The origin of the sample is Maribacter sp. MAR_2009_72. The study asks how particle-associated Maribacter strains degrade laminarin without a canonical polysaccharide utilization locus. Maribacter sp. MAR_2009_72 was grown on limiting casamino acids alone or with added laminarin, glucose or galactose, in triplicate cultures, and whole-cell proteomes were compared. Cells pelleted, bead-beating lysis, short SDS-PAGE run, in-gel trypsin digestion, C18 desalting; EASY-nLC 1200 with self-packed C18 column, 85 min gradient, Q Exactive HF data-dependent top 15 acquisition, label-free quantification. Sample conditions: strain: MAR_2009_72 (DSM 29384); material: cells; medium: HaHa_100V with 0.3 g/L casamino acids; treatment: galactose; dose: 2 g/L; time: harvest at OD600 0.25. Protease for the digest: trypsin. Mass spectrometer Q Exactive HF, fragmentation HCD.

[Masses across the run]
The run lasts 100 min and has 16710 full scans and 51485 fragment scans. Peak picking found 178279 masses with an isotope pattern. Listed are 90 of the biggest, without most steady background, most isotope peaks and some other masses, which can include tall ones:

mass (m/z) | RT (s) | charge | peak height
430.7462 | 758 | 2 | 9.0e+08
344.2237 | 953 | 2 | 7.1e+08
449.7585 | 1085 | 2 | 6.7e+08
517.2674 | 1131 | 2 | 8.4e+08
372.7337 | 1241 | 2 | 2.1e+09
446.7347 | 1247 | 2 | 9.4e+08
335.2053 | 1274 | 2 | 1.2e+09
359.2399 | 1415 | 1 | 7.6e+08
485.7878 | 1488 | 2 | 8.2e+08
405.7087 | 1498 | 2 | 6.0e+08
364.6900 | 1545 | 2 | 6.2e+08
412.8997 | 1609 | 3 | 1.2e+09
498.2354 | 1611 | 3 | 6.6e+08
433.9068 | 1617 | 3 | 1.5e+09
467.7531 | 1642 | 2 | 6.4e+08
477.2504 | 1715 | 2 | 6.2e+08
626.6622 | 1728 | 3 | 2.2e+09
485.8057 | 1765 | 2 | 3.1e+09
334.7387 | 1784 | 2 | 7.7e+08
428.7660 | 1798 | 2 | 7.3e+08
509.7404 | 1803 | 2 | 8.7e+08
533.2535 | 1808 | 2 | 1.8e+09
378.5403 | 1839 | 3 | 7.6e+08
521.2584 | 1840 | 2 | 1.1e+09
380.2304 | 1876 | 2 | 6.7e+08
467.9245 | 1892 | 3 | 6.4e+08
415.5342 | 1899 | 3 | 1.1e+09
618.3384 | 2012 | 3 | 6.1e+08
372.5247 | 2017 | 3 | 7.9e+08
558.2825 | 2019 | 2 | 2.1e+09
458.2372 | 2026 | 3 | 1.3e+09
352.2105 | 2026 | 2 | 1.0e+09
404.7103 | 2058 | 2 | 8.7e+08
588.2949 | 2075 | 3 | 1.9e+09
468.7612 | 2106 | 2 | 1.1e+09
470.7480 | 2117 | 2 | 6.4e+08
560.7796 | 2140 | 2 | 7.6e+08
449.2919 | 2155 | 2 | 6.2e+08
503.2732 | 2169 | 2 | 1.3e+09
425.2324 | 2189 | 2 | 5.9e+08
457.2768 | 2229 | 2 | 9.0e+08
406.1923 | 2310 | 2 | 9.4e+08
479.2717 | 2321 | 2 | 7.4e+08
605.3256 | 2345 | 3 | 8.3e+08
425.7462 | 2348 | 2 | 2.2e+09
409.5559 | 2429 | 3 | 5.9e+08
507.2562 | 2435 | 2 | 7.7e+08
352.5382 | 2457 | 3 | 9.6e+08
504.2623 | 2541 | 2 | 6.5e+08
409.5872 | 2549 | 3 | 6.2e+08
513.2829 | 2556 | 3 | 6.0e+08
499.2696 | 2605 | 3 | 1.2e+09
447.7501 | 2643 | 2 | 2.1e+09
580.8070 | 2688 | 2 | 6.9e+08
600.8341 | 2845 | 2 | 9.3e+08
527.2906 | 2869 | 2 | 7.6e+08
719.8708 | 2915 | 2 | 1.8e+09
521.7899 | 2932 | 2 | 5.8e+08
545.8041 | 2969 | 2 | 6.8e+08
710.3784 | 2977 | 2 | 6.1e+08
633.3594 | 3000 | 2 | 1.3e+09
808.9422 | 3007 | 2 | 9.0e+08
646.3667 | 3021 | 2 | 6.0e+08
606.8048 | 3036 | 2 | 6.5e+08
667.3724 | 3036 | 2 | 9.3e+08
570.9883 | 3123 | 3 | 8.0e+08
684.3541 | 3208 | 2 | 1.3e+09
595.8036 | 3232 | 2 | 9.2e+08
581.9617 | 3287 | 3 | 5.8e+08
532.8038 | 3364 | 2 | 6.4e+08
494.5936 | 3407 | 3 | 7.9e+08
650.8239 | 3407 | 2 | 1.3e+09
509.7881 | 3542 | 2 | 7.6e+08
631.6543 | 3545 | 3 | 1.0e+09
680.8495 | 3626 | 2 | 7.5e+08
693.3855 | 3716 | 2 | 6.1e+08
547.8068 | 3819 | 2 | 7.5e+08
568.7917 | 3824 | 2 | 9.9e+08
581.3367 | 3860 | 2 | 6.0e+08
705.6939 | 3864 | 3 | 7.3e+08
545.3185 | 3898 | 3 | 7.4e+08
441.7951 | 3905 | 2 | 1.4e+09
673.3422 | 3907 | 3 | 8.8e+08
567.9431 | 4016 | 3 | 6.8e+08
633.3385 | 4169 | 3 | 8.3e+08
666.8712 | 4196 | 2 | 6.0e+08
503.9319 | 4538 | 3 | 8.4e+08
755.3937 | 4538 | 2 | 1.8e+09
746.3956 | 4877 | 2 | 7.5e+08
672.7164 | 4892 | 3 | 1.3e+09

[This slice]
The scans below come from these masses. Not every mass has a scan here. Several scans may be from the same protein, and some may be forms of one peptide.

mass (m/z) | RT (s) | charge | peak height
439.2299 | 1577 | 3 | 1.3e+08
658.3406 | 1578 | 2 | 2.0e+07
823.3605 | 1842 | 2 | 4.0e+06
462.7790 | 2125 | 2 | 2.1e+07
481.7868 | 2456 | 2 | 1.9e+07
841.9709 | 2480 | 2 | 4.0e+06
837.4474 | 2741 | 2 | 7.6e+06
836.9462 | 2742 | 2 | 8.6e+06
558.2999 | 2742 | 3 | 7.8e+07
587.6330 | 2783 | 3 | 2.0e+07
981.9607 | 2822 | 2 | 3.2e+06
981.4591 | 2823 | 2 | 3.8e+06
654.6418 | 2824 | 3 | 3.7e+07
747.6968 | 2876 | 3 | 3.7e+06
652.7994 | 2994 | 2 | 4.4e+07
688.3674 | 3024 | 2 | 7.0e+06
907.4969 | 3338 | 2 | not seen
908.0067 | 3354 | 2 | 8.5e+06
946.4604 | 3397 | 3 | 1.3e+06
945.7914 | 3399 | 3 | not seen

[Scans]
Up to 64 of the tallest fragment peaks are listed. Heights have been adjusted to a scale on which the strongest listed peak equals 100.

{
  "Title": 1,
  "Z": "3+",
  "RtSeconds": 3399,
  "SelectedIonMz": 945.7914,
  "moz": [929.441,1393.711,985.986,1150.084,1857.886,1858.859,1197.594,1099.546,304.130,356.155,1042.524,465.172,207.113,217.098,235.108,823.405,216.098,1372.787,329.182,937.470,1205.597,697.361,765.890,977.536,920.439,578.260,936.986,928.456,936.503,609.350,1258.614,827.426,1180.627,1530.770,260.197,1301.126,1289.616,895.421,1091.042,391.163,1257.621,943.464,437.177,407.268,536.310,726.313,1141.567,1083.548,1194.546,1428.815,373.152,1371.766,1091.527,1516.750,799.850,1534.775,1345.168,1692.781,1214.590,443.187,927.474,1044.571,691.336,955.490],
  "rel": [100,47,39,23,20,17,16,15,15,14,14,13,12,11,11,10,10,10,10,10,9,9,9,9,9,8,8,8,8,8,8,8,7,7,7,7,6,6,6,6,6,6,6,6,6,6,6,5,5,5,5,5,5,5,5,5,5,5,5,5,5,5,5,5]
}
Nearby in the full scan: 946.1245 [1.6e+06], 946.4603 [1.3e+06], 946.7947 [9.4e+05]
What it could be:
1. FSSSQTNLLPDDHPVNQQYQEFLK, 0.99
Peak labels:
mz,ion
207.113,a2
216.098,internal SQ
217.098,b2-H2O
235.108,b2
260.197,y2
304.130,b3-H2O
329.182,internal TNL
391.163,b4-H2O
407.268,y3
465.172,internal PDDH
536.310,y4
697.361,y11++
765.890,y12++
823.405,y13++
827.426,y6
920.439,y15-H2O++
929.441,y15++
937.470,y7-H2O
955.490,y7
985.986,y16++
1042.524,y17++
1083.548,y8
1091.042,y18-NH3++
1099.546,y18++
1141.567,y19-NH3++
1150.084,y19++
1197.594,y9
1205.597,y20-NH3++
1257.621,y21++
1301.126,y22++
1393.711,y11
1530.770,y12
1857.886,y15

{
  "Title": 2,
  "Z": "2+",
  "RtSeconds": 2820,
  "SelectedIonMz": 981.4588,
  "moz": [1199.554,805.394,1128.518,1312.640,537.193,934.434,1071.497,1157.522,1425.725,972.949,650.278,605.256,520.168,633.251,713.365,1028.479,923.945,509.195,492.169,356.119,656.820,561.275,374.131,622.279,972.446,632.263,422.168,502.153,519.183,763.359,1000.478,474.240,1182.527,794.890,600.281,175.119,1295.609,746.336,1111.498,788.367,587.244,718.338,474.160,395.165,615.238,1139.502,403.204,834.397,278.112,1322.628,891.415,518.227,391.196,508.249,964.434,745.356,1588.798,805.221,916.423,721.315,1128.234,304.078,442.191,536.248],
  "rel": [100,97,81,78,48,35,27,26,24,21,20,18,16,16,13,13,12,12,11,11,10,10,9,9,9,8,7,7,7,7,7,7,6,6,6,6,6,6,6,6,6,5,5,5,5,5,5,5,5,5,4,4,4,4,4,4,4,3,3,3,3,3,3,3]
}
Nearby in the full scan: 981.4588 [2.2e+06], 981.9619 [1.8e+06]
What it could be:
1. DGSNYIIAGHEPFSANNR, 0.99
Peak labels:
mz,ion
175.119,y1
278.112,internal NY
356.119,b4-H2O
374.131,b4
391.196,internal NYI
395.165,internal AGHE
403.204,y3
422.168,internal GSNY
474.240,y4
509.195,a5
519.183,b5-H2O
520.168,b5-NH3
536.248,y9++
537.193,b5
561.275,y5
600.281,y11++
622.279,a6
632.263,b6-H2O
633.251,b6-NH3
650.278,b6
656.820,y12++
713.365,y13++
745.356,b7-H2O
746.336,b7-NH3
763.359,b7
788.367,y7-NH3
794.890,y14++
805.394,y7
834.397,b8
891.415,b9
916.423,y8-H2O
923.945,y17++
934.434,y8
972.446,prec-H2O++
972.949,prec-NH3++
1000.478,a10
1028.479,b10
1071.497,y9
1111.498,y10-NH3
1128.518,y10
1139.502,b11-H2O
1157.522,b11
1182.527,y11-NH3
1199.554,y11
1295.609,y12-NH3
1312.640,y12
1425.725,y13
1588.798,y14

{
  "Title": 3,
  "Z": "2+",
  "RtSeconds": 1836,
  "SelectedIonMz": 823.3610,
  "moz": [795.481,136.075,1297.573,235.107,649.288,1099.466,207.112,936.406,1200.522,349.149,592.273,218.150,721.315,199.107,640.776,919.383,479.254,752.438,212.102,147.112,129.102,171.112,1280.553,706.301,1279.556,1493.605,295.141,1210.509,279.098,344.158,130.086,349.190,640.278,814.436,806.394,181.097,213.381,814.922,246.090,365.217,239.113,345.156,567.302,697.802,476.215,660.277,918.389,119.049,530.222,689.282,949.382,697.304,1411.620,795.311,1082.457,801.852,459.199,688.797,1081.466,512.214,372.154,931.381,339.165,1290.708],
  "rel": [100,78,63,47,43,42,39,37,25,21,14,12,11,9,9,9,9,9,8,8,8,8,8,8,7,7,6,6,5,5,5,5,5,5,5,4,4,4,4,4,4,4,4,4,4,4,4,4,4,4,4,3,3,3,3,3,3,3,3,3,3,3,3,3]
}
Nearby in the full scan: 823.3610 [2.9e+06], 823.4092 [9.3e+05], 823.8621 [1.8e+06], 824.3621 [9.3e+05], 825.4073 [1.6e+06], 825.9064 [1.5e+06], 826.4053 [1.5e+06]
What it could be:
1. YANPTYNTENEMAK, 0.99
Peak labels:
mz,ion
129.102,y1-H2O
130.086,y1-NH3
136.075,imm Y
147.112,y1
171.112,internal PT-CO
181.097,internal PT-H2O
199.107,internal PT
207.112,a2
212.102,internal NP
218.150,y2
235.107,b2
349.149,b3
349.190,y3
476.215,internal NPTY
530.222,b5-NH3
592.273,y5
640.278,y11-H2O++
640.776,y11-NH3++
649.288,y11++
697.304,y12-H2O++
697.802,y12-NH3++
706.301,y12++
721.315,y6
918.389,y8-H2O
919.383,y8-NH3
936.406,y8
1081.466,y9-H2O
1082.457,y9-NH3
1099.466,y9
1200.522,y10
1279.556,y11-H2O
1280.553,y11-NH3
1297.573,y11
1411.620,y12

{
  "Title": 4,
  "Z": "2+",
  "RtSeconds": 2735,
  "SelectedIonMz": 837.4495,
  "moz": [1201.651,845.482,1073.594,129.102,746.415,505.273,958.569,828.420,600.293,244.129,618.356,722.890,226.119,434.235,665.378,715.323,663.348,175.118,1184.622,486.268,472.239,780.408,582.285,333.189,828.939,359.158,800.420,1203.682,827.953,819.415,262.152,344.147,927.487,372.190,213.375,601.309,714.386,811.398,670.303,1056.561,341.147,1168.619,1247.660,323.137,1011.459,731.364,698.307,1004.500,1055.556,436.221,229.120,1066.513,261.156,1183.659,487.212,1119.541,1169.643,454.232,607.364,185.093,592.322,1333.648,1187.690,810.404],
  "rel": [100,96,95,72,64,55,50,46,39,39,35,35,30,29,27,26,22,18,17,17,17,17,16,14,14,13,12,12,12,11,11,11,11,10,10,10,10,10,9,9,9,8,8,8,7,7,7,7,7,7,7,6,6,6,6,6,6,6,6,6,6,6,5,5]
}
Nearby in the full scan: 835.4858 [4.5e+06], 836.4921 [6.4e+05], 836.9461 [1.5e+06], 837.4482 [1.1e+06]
What it could be:
1. IDDKQDIVQIATASR picked at isotope +1, 0.99
Peak labels:
mz,ion
175.118,y1
229.120,b2
244.129,internal DK
262.152,y2
333.189,y3
344.147,b3
359.158,internal DDK
372.190,internal DKQ
434.235,y4
454.232,b4-H2O
472.239,b4
487.212,internal DDKQ
505.273,y5
582.285,b5-H2O
592.322,y11-H2O++
600.293,b5
618.356,y6
665.378,y12++
698.307,b6-NH3
714.386,y13-NH3++
715.323,b6
722.890,y13++
746.415,y7
780.408,y14++
800.420,a7
810.404,b7-H2O
827.953,prec-H2O++
828.420,b7
845.482,y8
927.487,b8
958.569,y9
1056.561,y10-NH3
1073.594,y10
1168.619,b10
1183.659,y11-H2O
1184.622,y11-NH3
1201.651,y11

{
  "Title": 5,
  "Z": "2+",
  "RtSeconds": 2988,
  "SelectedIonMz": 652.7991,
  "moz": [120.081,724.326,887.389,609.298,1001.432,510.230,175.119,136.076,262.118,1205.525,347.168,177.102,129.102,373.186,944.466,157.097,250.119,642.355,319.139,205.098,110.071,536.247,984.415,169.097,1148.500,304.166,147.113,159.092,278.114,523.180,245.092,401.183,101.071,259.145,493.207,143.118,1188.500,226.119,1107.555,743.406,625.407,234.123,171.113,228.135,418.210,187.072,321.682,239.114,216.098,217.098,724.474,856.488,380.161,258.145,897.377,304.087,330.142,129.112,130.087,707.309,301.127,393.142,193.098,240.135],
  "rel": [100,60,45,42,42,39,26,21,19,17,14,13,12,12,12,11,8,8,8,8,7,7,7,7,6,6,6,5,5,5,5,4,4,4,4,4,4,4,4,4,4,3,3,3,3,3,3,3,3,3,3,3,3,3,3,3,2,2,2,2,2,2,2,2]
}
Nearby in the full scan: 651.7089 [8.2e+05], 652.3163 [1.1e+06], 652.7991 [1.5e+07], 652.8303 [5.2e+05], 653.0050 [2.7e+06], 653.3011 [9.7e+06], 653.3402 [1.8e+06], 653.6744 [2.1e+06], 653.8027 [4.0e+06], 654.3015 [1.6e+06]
What it could be:
1. VGFNYDVYGDR, 0.99
Peak labels:
mz,ion
120.081,imm F
129.102,a2
129.112,imm R
136.076,imm Y
157.097,b2
175.119,y1
177.102,internal GF-CO
205.098,internal GF
234.123,internal FN-CO
250.119,internal NY-CO
262.118,internal FN
278.114,internal NY
304.166,b3
319.139,internal GFN
330.142,y3-NH3
347.168,y3
393.142,internal NYD
401.183,b4-NH3
418.210,b4
493.207,y4-NH3
510.230,y4
609.298,y5
724.326,y6
887.389,y7
984.415,y8-NH3
1001.432,y8
1148.500,y9
1188.500,y10-NH3
1205.525,y10

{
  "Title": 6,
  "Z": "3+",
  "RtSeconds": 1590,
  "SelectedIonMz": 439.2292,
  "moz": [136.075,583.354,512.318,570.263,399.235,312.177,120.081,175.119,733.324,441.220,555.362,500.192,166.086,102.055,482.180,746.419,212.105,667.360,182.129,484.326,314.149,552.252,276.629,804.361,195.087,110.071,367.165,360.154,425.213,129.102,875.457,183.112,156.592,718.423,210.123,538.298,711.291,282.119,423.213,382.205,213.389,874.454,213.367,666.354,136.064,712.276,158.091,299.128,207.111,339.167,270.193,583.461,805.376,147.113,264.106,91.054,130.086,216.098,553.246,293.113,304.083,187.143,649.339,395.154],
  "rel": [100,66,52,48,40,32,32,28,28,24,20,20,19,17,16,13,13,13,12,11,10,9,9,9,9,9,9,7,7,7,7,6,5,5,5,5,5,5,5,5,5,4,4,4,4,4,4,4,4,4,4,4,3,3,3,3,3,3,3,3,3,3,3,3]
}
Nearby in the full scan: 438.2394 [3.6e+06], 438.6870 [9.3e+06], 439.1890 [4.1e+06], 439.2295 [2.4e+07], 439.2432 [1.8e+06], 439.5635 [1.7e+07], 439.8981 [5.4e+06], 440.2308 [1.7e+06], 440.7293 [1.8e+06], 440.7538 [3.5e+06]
What it could be:
1. RIELAYEEHR, 0.99
Peak labels:
mz,ion
102.055,imm E
110.071,imm H
136.075,imm Y
156.592,y2++
158.091,y1-NH3
175.119,y1
212.105,y3-H2O++
270.193,b2
276.629,y4-H2O++
293.113,internal YE
312.177,y2
367.165,y5++
382.205,b3-NH3
399.235,b3
423.213,y3-H2O
441.220,y3
484.326,a4
512.318,b4
552.252,y4-H2O
555.362,a5
570.263,y4
583.354,b5
718.423,a6
733.324,y5
746.419,b6
804.361,y6
875.457,b7

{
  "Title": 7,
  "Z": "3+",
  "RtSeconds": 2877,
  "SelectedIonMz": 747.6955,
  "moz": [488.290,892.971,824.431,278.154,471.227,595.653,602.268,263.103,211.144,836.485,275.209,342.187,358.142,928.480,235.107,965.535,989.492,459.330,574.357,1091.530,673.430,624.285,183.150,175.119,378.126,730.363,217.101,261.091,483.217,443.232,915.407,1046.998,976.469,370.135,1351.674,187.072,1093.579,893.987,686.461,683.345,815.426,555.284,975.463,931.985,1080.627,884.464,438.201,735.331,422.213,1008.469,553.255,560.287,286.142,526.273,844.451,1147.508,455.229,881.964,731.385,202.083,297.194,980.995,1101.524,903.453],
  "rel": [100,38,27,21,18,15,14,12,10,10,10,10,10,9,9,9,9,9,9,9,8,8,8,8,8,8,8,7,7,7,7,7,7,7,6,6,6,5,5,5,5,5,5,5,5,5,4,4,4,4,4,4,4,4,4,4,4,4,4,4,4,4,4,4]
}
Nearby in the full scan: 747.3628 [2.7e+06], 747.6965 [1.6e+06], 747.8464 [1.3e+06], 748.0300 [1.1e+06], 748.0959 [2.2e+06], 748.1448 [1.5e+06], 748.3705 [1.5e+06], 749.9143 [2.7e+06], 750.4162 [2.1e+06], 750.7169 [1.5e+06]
What it could be:
1. FDDTNPAKEEQEYVDAIKK picked at isotope +1, 0.99
Peak labels:
mz,ion
235.107,a2
263.103,b2
275.209,y2
286.142,internal VDA
297.194,internal PAK
378.126,b3
459.330,y4
574.357,y5
673.430,y6
731.385,y12-H2O++
815.426,y14-H2O++
824.431,y14++
836.485,y7
931.985,y16++
965.535,y8
980.995,y17-NH3++
989.492,y17++
1046.998,y18++
1093.579,y9
1147.508,b10
1351.674,y11

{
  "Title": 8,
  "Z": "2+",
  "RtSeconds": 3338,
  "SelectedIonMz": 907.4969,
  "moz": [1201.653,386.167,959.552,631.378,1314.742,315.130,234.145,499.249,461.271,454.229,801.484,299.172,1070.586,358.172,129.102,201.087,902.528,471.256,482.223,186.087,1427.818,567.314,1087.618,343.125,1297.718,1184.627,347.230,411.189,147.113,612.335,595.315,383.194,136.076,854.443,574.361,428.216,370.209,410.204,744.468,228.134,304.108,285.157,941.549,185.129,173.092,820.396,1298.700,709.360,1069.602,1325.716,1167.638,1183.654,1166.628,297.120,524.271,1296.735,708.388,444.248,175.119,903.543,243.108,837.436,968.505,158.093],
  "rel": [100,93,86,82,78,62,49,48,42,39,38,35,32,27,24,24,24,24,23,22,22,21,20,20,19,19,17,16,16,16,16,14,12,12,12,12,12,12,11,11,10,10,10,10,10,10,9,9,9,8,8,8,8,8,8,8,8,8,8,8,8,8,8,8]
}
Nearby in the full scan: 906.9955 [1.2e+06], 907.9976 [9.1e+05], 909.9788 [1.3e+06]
What it could be:
1. AENALLNQGTGIGLNISK picked at isotope +1, 0.99
Peak labels:
mz,ion
129.102,y1-H2O
147.113,y1
158.093,internal NA-CO
173.092,a2
185.129,internal AL
186.087,internal NA
201.087,b2
228.134,internal LN
234.145,y2
243.108,internal NQ
285.157,internal GLN
297.120,b3-H2O
299.172,internal NAL
315.130,b3
347.230,y3
358.172,a4
386.167,b4
428.216,internal ENAL
444.248,y4-NH3
461.271,y4
471.256,a5
482.223,b5-NH3
499.249,b5
574.361,y5
595.315,b6-NH3
612.335,b6
631.378,y6
709.360,b7-NH3
744.468,y7
801.484,y8
854.443,b8
902.528,y9
941.549,y10-H2O
959.552,y10
1069.602,y11-H2O
1070.586,y11-NH3
1087.618,y11
1183.654,y12-H2O
1184.627,y12-NH3
1201.653,y12
1296.735,y13-H2O
1297.718,y13-NH3
1314.742,y13
1427.818,y14

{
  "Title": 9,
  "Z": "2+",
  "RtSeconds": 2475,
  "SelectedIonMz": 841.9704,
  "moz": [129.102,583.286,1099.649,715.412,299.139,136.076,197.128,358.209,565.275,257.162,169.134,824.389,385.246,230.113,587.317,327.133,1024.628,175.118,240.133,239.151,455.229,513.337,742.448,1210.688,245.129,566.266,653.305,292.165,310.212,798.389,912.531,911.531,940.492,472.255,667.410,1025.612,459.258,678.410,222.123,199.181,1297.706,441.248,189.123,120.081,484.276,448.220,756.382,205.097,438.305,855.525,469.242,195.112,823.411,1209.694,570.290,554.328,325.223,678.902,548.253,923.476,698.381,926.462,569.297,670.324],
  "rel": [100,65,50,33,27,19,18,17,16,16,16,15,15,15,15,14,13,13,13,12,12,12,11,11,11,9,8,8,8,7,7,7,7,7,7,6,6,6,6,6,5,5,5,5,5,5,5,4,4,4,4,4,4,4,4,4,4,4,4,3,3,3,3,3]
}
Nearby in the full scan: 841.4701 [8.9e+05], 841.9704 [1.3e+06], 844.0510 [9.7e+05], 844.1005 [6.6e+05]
What it could be:
1. YYKQPFITQKPVLG picked at isotope +1, 0.99
Peak labels:
mz,ion
120.081,imm F
136.076,imm Y
189.123,y2
299.139,a2
310.212,internal PVL
325.223,internal KPV
327.133,b2
358.209,internal TQK
385.246,y4
438.305,internal KPVL
455.229,b3
459.258,internal PFIT
513.337,y5
565.275,b4-H2O
566.266,b4-NH3
583.286,b4
587.317,internal PFITQ
678.410,y12++
715.412,internal PFITQK
742.448,y7
855.525,y8
923.476,b7-NH3
940.492,b7
1099.649,y10
1209.694,y11-H2O
1210.688,y11-NH3
1297.706,b10

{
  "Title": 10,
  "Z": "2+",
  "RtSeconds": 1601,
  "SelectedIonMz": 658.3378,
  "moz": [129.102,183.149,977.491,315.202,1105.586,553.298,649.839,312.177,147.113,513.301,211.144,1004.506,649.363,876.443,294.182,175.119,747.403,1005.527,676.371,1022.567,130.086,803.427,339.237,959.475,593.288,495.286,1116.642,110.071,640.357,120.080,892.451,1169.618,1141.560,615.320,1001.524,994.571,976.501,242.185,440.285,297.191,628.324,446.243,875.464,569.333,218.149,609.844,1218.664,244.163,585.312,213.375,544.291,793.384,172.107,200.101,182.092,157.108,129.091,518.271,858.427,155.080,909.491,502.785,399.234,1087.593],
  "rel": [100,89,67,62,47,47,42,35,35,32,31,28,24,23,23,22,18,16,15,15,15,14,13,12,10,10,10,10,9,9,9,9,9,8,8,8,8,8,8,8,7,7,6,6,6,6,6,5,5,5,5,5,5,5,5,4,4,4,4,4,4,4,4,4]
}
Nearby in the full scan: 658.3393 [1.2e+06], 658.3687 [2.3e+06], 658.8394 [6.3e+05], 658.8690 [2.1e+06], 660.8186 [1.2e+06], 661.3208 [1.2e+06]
The same neutral mass as scan 6, in a different charge state and at about the same time. Recurring here: that scan's b3, b7, y1 and y2.
What it could be:
1. RIELAYEEHR, 0.90
Peak labels:
mz,ion
110.071,imm H
157.108,y1-H2O
175.119,y1
312.177,y2
399.234,b3
495.286,b4-NH3
858.427,b7-NH3
875.464,b7
1004.506,b8
1141.560,b9

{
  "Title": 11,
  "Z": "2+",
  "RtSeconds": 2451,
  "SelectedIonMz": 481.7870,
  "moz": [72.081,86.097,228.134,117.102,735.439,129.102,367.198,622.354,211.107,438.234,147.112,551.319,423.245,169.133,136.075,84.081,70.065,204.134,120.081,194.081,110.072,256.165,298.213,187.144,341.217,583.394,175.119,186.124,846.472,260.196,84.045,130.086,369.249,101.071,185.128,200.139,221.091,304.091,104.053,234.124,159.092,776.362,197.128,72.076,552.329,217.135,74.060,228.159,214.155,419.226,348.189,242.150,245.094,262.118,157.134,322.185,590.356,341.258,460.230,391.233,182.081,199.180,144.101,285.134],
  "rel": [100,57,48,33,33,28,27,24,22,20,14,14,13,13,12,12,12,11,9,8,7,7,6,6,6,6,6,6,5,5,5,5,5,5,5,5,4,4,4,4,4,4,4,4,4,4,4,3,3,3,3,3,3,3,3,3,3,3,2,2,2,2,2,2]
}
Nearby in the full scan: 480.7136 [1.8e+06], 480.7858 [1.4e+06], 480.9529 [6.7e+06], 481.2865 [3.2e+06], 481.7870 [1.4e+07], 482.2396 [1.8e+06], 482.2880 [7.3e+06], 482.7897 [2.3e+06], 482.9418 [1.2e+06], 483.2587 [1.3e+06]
What it could be:
1. VQLALAYGK, 0.99
Peak labels:
mz,ion
72.081,imm V
84.045,imm Q-NH3
84.081,imm K-NH3
86.097,imm L/I
101.071,imm Q
129.102,y1-H2O
130.086,y1-NH3
136.075,imm Y
147.112,y1
157.134,internal LA-CO
185.128,internal LA
186.124,y2-H2O
200.139,a2
204.134,y2
211.107,b2-NH3
214.155,internal QL-CO
221.091,internal YG
228.134,b2
242.150,internal QL
256.165,internal ALA
298.213,internal LAL
341.217,b3
348.189,internal LAY
367.198,y3
369.249,internal LALA
419.226,internal ALAY
438.234,y4
551.319,y5
622.354,y6
735.439,y7
846.472,y8-NH3

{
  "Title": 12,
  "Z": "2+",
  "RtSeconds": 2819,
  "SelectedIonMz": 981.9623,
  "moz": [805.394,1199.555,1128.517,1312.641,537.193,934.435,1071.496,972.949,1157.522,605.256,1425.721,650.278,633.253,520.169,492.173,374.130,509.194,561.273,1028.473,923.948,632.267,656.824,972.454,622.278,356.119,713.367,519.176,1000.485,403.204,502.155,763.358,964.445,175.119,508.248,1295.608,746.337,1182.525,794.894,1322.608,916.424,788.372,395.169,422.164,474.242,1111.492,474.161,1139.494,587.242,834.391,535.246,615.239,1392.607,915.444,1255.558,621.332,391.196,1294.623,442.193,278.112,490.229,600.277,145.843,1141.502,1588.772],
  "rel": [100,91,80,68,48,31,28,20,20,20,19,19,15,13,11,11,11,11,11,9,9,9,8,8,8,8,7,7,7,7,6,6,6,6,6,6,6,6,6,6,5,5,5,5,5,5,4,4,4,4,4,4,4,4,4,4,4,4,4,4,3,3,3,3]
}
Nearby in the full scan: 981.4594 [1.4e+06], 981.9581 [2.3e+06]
What it could be:
1. DGSNYIIAGHEPFSANNR picked at isotope +1, 0.99
Peak labels:
mz,ion
175.119,y1
278.112,internal NY
356.119,b4-H2O
374.130,b4
391.196,internal NYI
395.169,internal AGHE
403.204,y3
422.164,internal GSNY
474.242,y4
520.169,b5-NH3
537.193,b5
561.273,y5
600.277,y11++
622.278,a6
632.267,b6-H2O
633.253,b6-NH3
650.278,b6
656.824,y12++
713.367,y13++
746.337,b7-NH3
763.358,b7
788.372,y7-NH3
794.894,y14++
805.394,y7
834.391,b8
916.424,y8-H2O
923.948,y17++
934.435,y8
972.454,prec-H2O++
972.949,prec-NH3++
1000.485,a10
1028.473,b10
1071.496,y9
1111.492,y10-NH3
1128.517,y10
1157.522,b11
1182.525,y11-NH3
1199.555,y11
1294.623,y12-H2O
1295.608,y12-NH3
1312.641,y12
1425.721,y13
1588.772,y14

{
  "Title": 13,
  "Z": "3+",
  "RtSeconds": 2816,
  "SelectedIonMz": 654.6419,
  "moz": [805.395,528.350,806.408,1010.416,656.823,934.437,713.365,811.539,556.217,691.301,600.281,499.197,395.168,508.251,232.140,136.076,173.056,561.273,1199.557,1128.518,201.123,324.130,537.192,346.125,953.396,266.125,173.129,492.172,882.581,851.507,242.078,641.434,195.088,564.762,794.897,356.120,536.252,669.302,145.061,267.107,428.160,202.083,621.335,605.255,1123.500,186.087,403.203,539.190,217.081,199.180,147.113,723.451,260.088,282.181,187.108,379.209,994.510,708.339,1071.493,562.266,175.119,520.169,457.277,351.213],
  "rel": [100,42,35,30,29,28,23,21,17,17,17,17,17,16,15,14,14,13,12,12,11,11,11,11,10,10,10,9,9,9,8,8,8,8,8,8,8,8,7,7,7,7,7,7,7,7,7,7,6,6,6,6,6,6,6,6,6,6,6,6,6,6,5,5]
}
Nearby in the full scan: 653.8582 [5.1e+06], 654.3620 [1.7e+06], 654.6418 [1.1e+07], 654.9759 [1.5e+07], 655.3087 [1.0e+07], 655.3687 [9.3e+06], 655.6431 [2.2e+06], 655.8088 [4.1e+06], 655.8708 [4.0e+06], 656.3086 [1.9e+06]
Same neutral mass as scan 2, in a different charge state and at about the same time. The peaks in common include that scan's y9, y9++, y10, y11, y11++, y12++, y13++ and y14++.
What it could be:
1. DGSNYIIAGHEPFSANNR, 0.99
Peak labels:
mz,ion
136.076,imm Y
145.061,a2
173.056,b2
175.119,y1
186.087,internal AN
195.088,internal GH
202.083,internal SN
242.078,b3-H2O
260.088,b3
266.125,internal AGH
267.107,internal HE
324.130,internal GHE
356.120,b4-H2O
379.209,internal IAGH
395.168,internal AGHE
403.203,y3
520.169,b5-NH3
536.252,y9++
537.192,b5
561.273,y5
564.762,y10++
600.281,y11++
656.823,y12++
708.339,y6
713.365,y13++
794.897,y14++
805.395,y7
934.437,y8
1071.493,y9
1128.518,y10
1199.557,y11

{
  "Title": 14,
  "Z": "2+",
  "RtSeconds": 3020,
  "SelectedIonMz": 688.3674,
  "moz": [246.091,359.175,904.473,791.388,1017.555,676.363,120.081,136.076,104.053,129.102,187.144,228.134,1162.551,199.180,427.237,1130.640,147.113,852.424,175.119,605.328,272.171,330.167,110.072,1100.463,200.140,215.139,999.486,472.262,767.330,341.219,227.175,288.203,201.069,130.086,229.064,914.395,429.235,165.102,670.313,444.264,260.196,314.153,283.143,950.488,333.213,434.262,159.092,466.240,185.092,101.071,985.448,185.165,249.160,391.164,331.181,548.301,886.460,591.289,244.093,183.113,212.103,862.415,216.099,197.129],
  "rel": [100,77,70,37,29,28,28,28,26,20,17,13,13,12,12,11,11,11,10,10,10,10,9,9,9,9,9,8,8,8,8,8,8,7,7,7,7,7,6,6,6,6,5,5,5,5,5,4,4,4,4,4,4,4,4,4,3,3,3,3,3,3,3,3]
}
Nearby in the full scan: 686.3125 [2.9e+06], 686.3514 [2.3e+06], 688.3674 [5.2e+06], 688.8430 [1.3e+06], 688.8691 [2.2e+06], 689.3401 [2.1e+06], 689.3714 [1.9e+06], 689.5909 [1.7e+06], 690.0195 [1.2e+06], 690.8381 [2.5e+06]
What it could be:
1. MNLIIDAGNTSVK, 0.99
Peak labels:
mz,ion
104.053,imm M
129.102,y1-H2O
130.086,y1-NH3
147.113,y1
199.180,internal LI-CO
200.140,internal NL-CO
216.099,internal NT
227.175,internal LI
228.134,internal NL
229.064,b2-NH3
244.093,internal DAG
246.091,b2
331.181,a3
333.213,y3
341.219,internal NLI
359.175,b3
434.262,y4
444.264,a4
472.262,b4
548.301,y5
605.328,y6
676.363,y7
791.388,y8
886.460,y9-H2O
904.473,y9
1017.555,y10
1130.640,y11

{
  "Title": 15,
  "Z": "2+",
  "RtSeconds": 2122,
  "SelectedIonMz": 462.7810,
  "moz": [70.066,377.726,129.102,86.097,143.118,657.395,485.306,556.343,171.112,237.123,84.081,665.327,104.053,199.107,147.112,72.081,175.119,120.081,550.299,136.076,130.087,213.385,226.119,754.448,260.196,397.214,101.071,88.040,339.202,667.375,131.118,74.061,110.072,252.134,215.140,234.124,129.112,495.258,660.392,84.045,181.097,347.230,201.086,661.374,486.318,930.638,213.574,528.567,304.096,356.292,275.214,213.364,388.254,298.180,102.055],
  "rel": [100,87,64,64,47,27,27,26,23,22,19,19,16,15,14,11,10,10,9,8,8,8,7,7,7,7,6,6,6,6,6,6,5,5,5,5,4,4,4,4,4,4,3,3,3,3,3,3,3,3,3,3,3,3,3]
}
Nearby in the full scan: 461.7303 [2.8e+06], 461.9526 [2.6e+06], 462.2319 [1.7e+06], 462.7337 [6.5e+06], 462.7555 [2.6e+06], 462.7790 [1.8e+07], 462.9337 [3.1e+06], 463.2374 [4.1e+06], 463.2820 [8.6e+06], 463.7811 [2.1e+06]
What it could be:
1. GLPTAPQLK, 0.99
Peak labels:
mz,ion
70.066,imm P
74.061,imm T
84.045,imm Q-NH3
84.081,imm K-NH3
86.097,imm L/I
101.071,imm Q
129.102,y1-H2O
130.087,y1-NH3
143.118,a2
147.112,y1
171.112,b2
181.097,internal PT-H2O
199.107,internal PT
226.119,internal PQ
260.196,y2
339.202,internal PQL
377.726,y7++
388.254,y3
485.306,y4
495.258,internal PTAPQ
556.343,y5
657.395,y6
754.448,y7

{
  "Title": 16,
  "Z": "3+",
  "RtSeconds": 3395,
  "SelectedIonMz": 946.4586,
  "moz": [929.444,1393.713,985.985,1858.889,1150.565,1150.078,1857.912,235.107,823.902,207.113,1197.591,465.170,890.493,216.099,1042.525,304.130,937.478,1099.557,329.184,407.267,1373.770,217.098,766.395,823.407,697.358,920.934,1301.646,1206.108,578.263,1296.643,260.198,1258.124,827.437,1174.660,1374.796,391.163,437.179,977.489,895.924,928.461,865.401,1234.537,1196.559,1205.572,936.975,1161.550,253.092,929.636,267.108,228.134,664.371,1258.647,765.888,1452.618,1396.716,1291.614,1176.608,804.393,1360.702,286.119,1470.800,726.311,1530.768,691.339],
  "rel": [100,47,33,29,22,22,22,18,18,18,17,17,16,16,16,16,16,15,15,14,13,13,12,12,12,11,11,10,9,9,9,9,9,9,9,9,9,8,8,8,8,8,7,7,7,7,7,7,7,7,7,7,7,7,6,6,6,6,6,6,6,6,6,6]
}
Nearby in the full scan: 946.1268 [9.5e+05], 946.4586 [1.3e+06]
What it could be:
1. FSSSQTNLLPDDHPVNQQYQEFLK picked at isotope +2, 0.95
Peak labels:
mz,ion
207.113,a2
216.099,internal SQ
217.098,b2-H2O
228.134,internal NL
235.107,b2
253.092,internal DH
260.198,y2
304.130,b3-H2O
329.184,internal TNL
391.163,b4-H2O
407.267,y3
465.170,internal PDDH
664.371,y5
697.358,y11++
765.888,y12++
766.395,y12++ iso1
823.407,y13++
823.902,y13++ iso1
827.437,y6
865.401,b8
920.934,y15-NH3++
929.444,y15++
937.478,y7-H2O
977.489,y16-NH3++
985.985,y16++
1042.525,y17++
1099.557,y18++
1150.078,y19++
1197.591,y9
1205.572,y20-NH3++
1296.643,y10
1393.713,y11
1530.768,y12
1857.912,y15

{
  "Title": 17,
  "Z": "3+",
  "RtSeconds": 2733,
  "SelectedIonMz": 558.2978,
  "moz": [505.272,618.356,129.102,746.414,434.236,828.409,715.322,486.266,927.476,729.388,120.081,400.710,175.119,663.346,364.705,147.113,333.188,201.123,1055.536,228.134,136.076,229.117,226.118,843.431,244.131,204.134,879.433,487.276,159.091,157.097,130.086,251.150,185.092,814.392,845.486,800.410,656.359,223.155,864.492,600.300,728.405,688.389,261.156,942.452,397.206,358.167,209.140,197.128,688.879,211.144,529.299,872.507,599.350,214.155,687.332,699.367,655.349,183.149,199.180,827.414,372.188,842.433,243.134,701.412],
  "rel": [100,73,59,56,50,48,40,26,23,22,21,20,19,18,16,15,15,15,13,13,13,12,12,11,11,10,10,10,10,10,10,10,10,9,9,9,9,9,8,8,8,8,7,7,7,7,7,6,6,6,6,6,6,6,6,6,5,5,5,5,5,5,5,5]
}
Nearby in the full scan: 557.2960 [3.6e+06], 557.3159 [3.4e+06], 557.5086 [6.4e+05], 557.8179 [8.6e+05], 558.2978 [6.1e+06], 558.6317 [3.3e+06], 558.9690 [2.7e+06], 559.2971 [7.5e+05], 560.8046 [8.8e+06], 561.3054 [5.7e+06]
What it could be:
1. IDDKQDIVQIATASR, 0.99
Peak labels:
mz,ion
175.119,y1
201.123,a2
228.134,internal VQ
229.117,b2
244.131,y5-H2O++
333.188,y3
358.167,b6++
364.705,y7-H2O++
372.188,internal DKQ
434.236,y4
505.272,y5
600.300,b5
618.356,y6
687.332,a6
715.322,b6
728.405,y7-H2O
729.388,y7-NH3
746.414,y7
800.410,a7
828.409,b7
845.486,y8
927.476,b8
1055.536,b9

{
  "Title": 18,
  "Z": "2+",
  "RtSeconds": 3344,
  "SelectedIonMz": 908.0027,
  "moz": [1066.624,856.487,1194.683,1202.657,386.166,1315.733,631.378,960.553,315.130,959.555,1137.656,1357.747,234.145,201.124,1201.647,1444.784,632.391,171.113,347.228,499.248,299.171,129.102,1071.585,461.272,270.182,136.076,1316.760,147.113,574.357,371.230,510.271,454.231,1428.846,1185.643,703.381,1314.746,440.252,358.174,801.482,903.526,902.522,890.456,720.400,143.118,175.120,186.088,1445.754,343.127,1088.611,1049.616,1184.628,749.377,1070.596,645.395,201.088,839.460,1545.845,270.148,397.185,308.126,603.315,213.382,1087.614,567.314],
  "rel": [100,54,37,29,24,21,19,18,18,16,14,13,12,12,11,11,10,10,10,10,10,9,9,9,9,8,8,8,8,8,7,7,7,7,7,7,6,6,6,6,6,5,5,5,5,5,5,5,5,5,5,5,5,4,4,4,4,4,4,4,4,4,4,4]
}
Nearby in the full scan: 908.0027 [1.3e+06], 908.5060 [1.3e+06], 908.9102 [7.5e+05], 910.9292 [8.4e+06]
What it could be:
1. AENALLNQGTGIGLNISK picked at isotope +2, 0.90
2. AENALLN[+0.9840]QGTGIGLNISK picked at isotope +1, 0.05
Peak labels under the best match:
mz,ion
129.102,y1-H2O
147.113,y1
201.088,b2
234.145,y2
299.171,internal NAL
315.130,b3
347.228,y3
358.174,a4
386.166,b4
461.272,y4
499.248,b5
574.357,y5
631.378,y6
801.482,y8
902.522,y9
903.526,y9 iso1
959.555,y10
960.553,y10 iso1
1070.596,y11-NH3
1087.614,y11
1088.611,y11 iso1
1184.628,y12-NH3
1201.647,y12
1202.657,y12 iso1
1314.746,y13

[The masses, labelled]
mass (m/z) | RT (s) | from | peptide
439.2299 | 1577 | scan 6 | RIELAYEEHR
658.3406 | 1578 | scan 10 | RIELAYEEHR
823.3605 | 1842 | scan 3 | YANPTYNTENEMAK
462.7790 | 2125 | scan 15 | GLPTAPQLK
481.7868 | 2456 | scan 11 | VQLALAYGK
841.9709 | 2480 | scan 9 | YYKQPFITQKPVLG picked at isotope +1
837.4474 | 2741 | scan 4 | IDDKQDIVQIATASR picked at isotope +1
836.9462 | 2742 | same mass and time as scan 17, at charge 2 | IDDKQDIVQIATASR
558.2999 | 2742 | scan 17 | IDDKQDIVQIATASR
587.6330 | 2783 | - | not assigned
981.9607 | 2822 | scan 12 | DGSNYIIAGHEPFSANNR picked at isotope +1
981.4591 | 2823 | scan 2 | DGSNYIIAGHEPFSANNR
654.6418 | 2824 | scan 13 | DGSNYIIAGHEPFSANNR
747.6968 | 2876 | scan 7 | FDDTNPAKEEQEYVDAIKK picked at isotope +1
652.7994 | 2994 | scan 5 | VGFNYDVYGDR
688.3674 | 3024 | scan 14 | MNLIIDAGNTSVK
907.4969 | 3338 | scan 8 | AENALLNQGTGIGLNISK picked at isotope +1
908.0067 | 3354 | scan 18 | AENALLNQGTGIGLNISK picked at isotope +2
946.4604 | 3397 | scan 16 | FSSSQTNLLPDDHPVNQQYQEFLK picked at isotope +2
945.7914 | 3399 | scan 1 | FSSSQTNLLPDDHPVNQQYQEFLK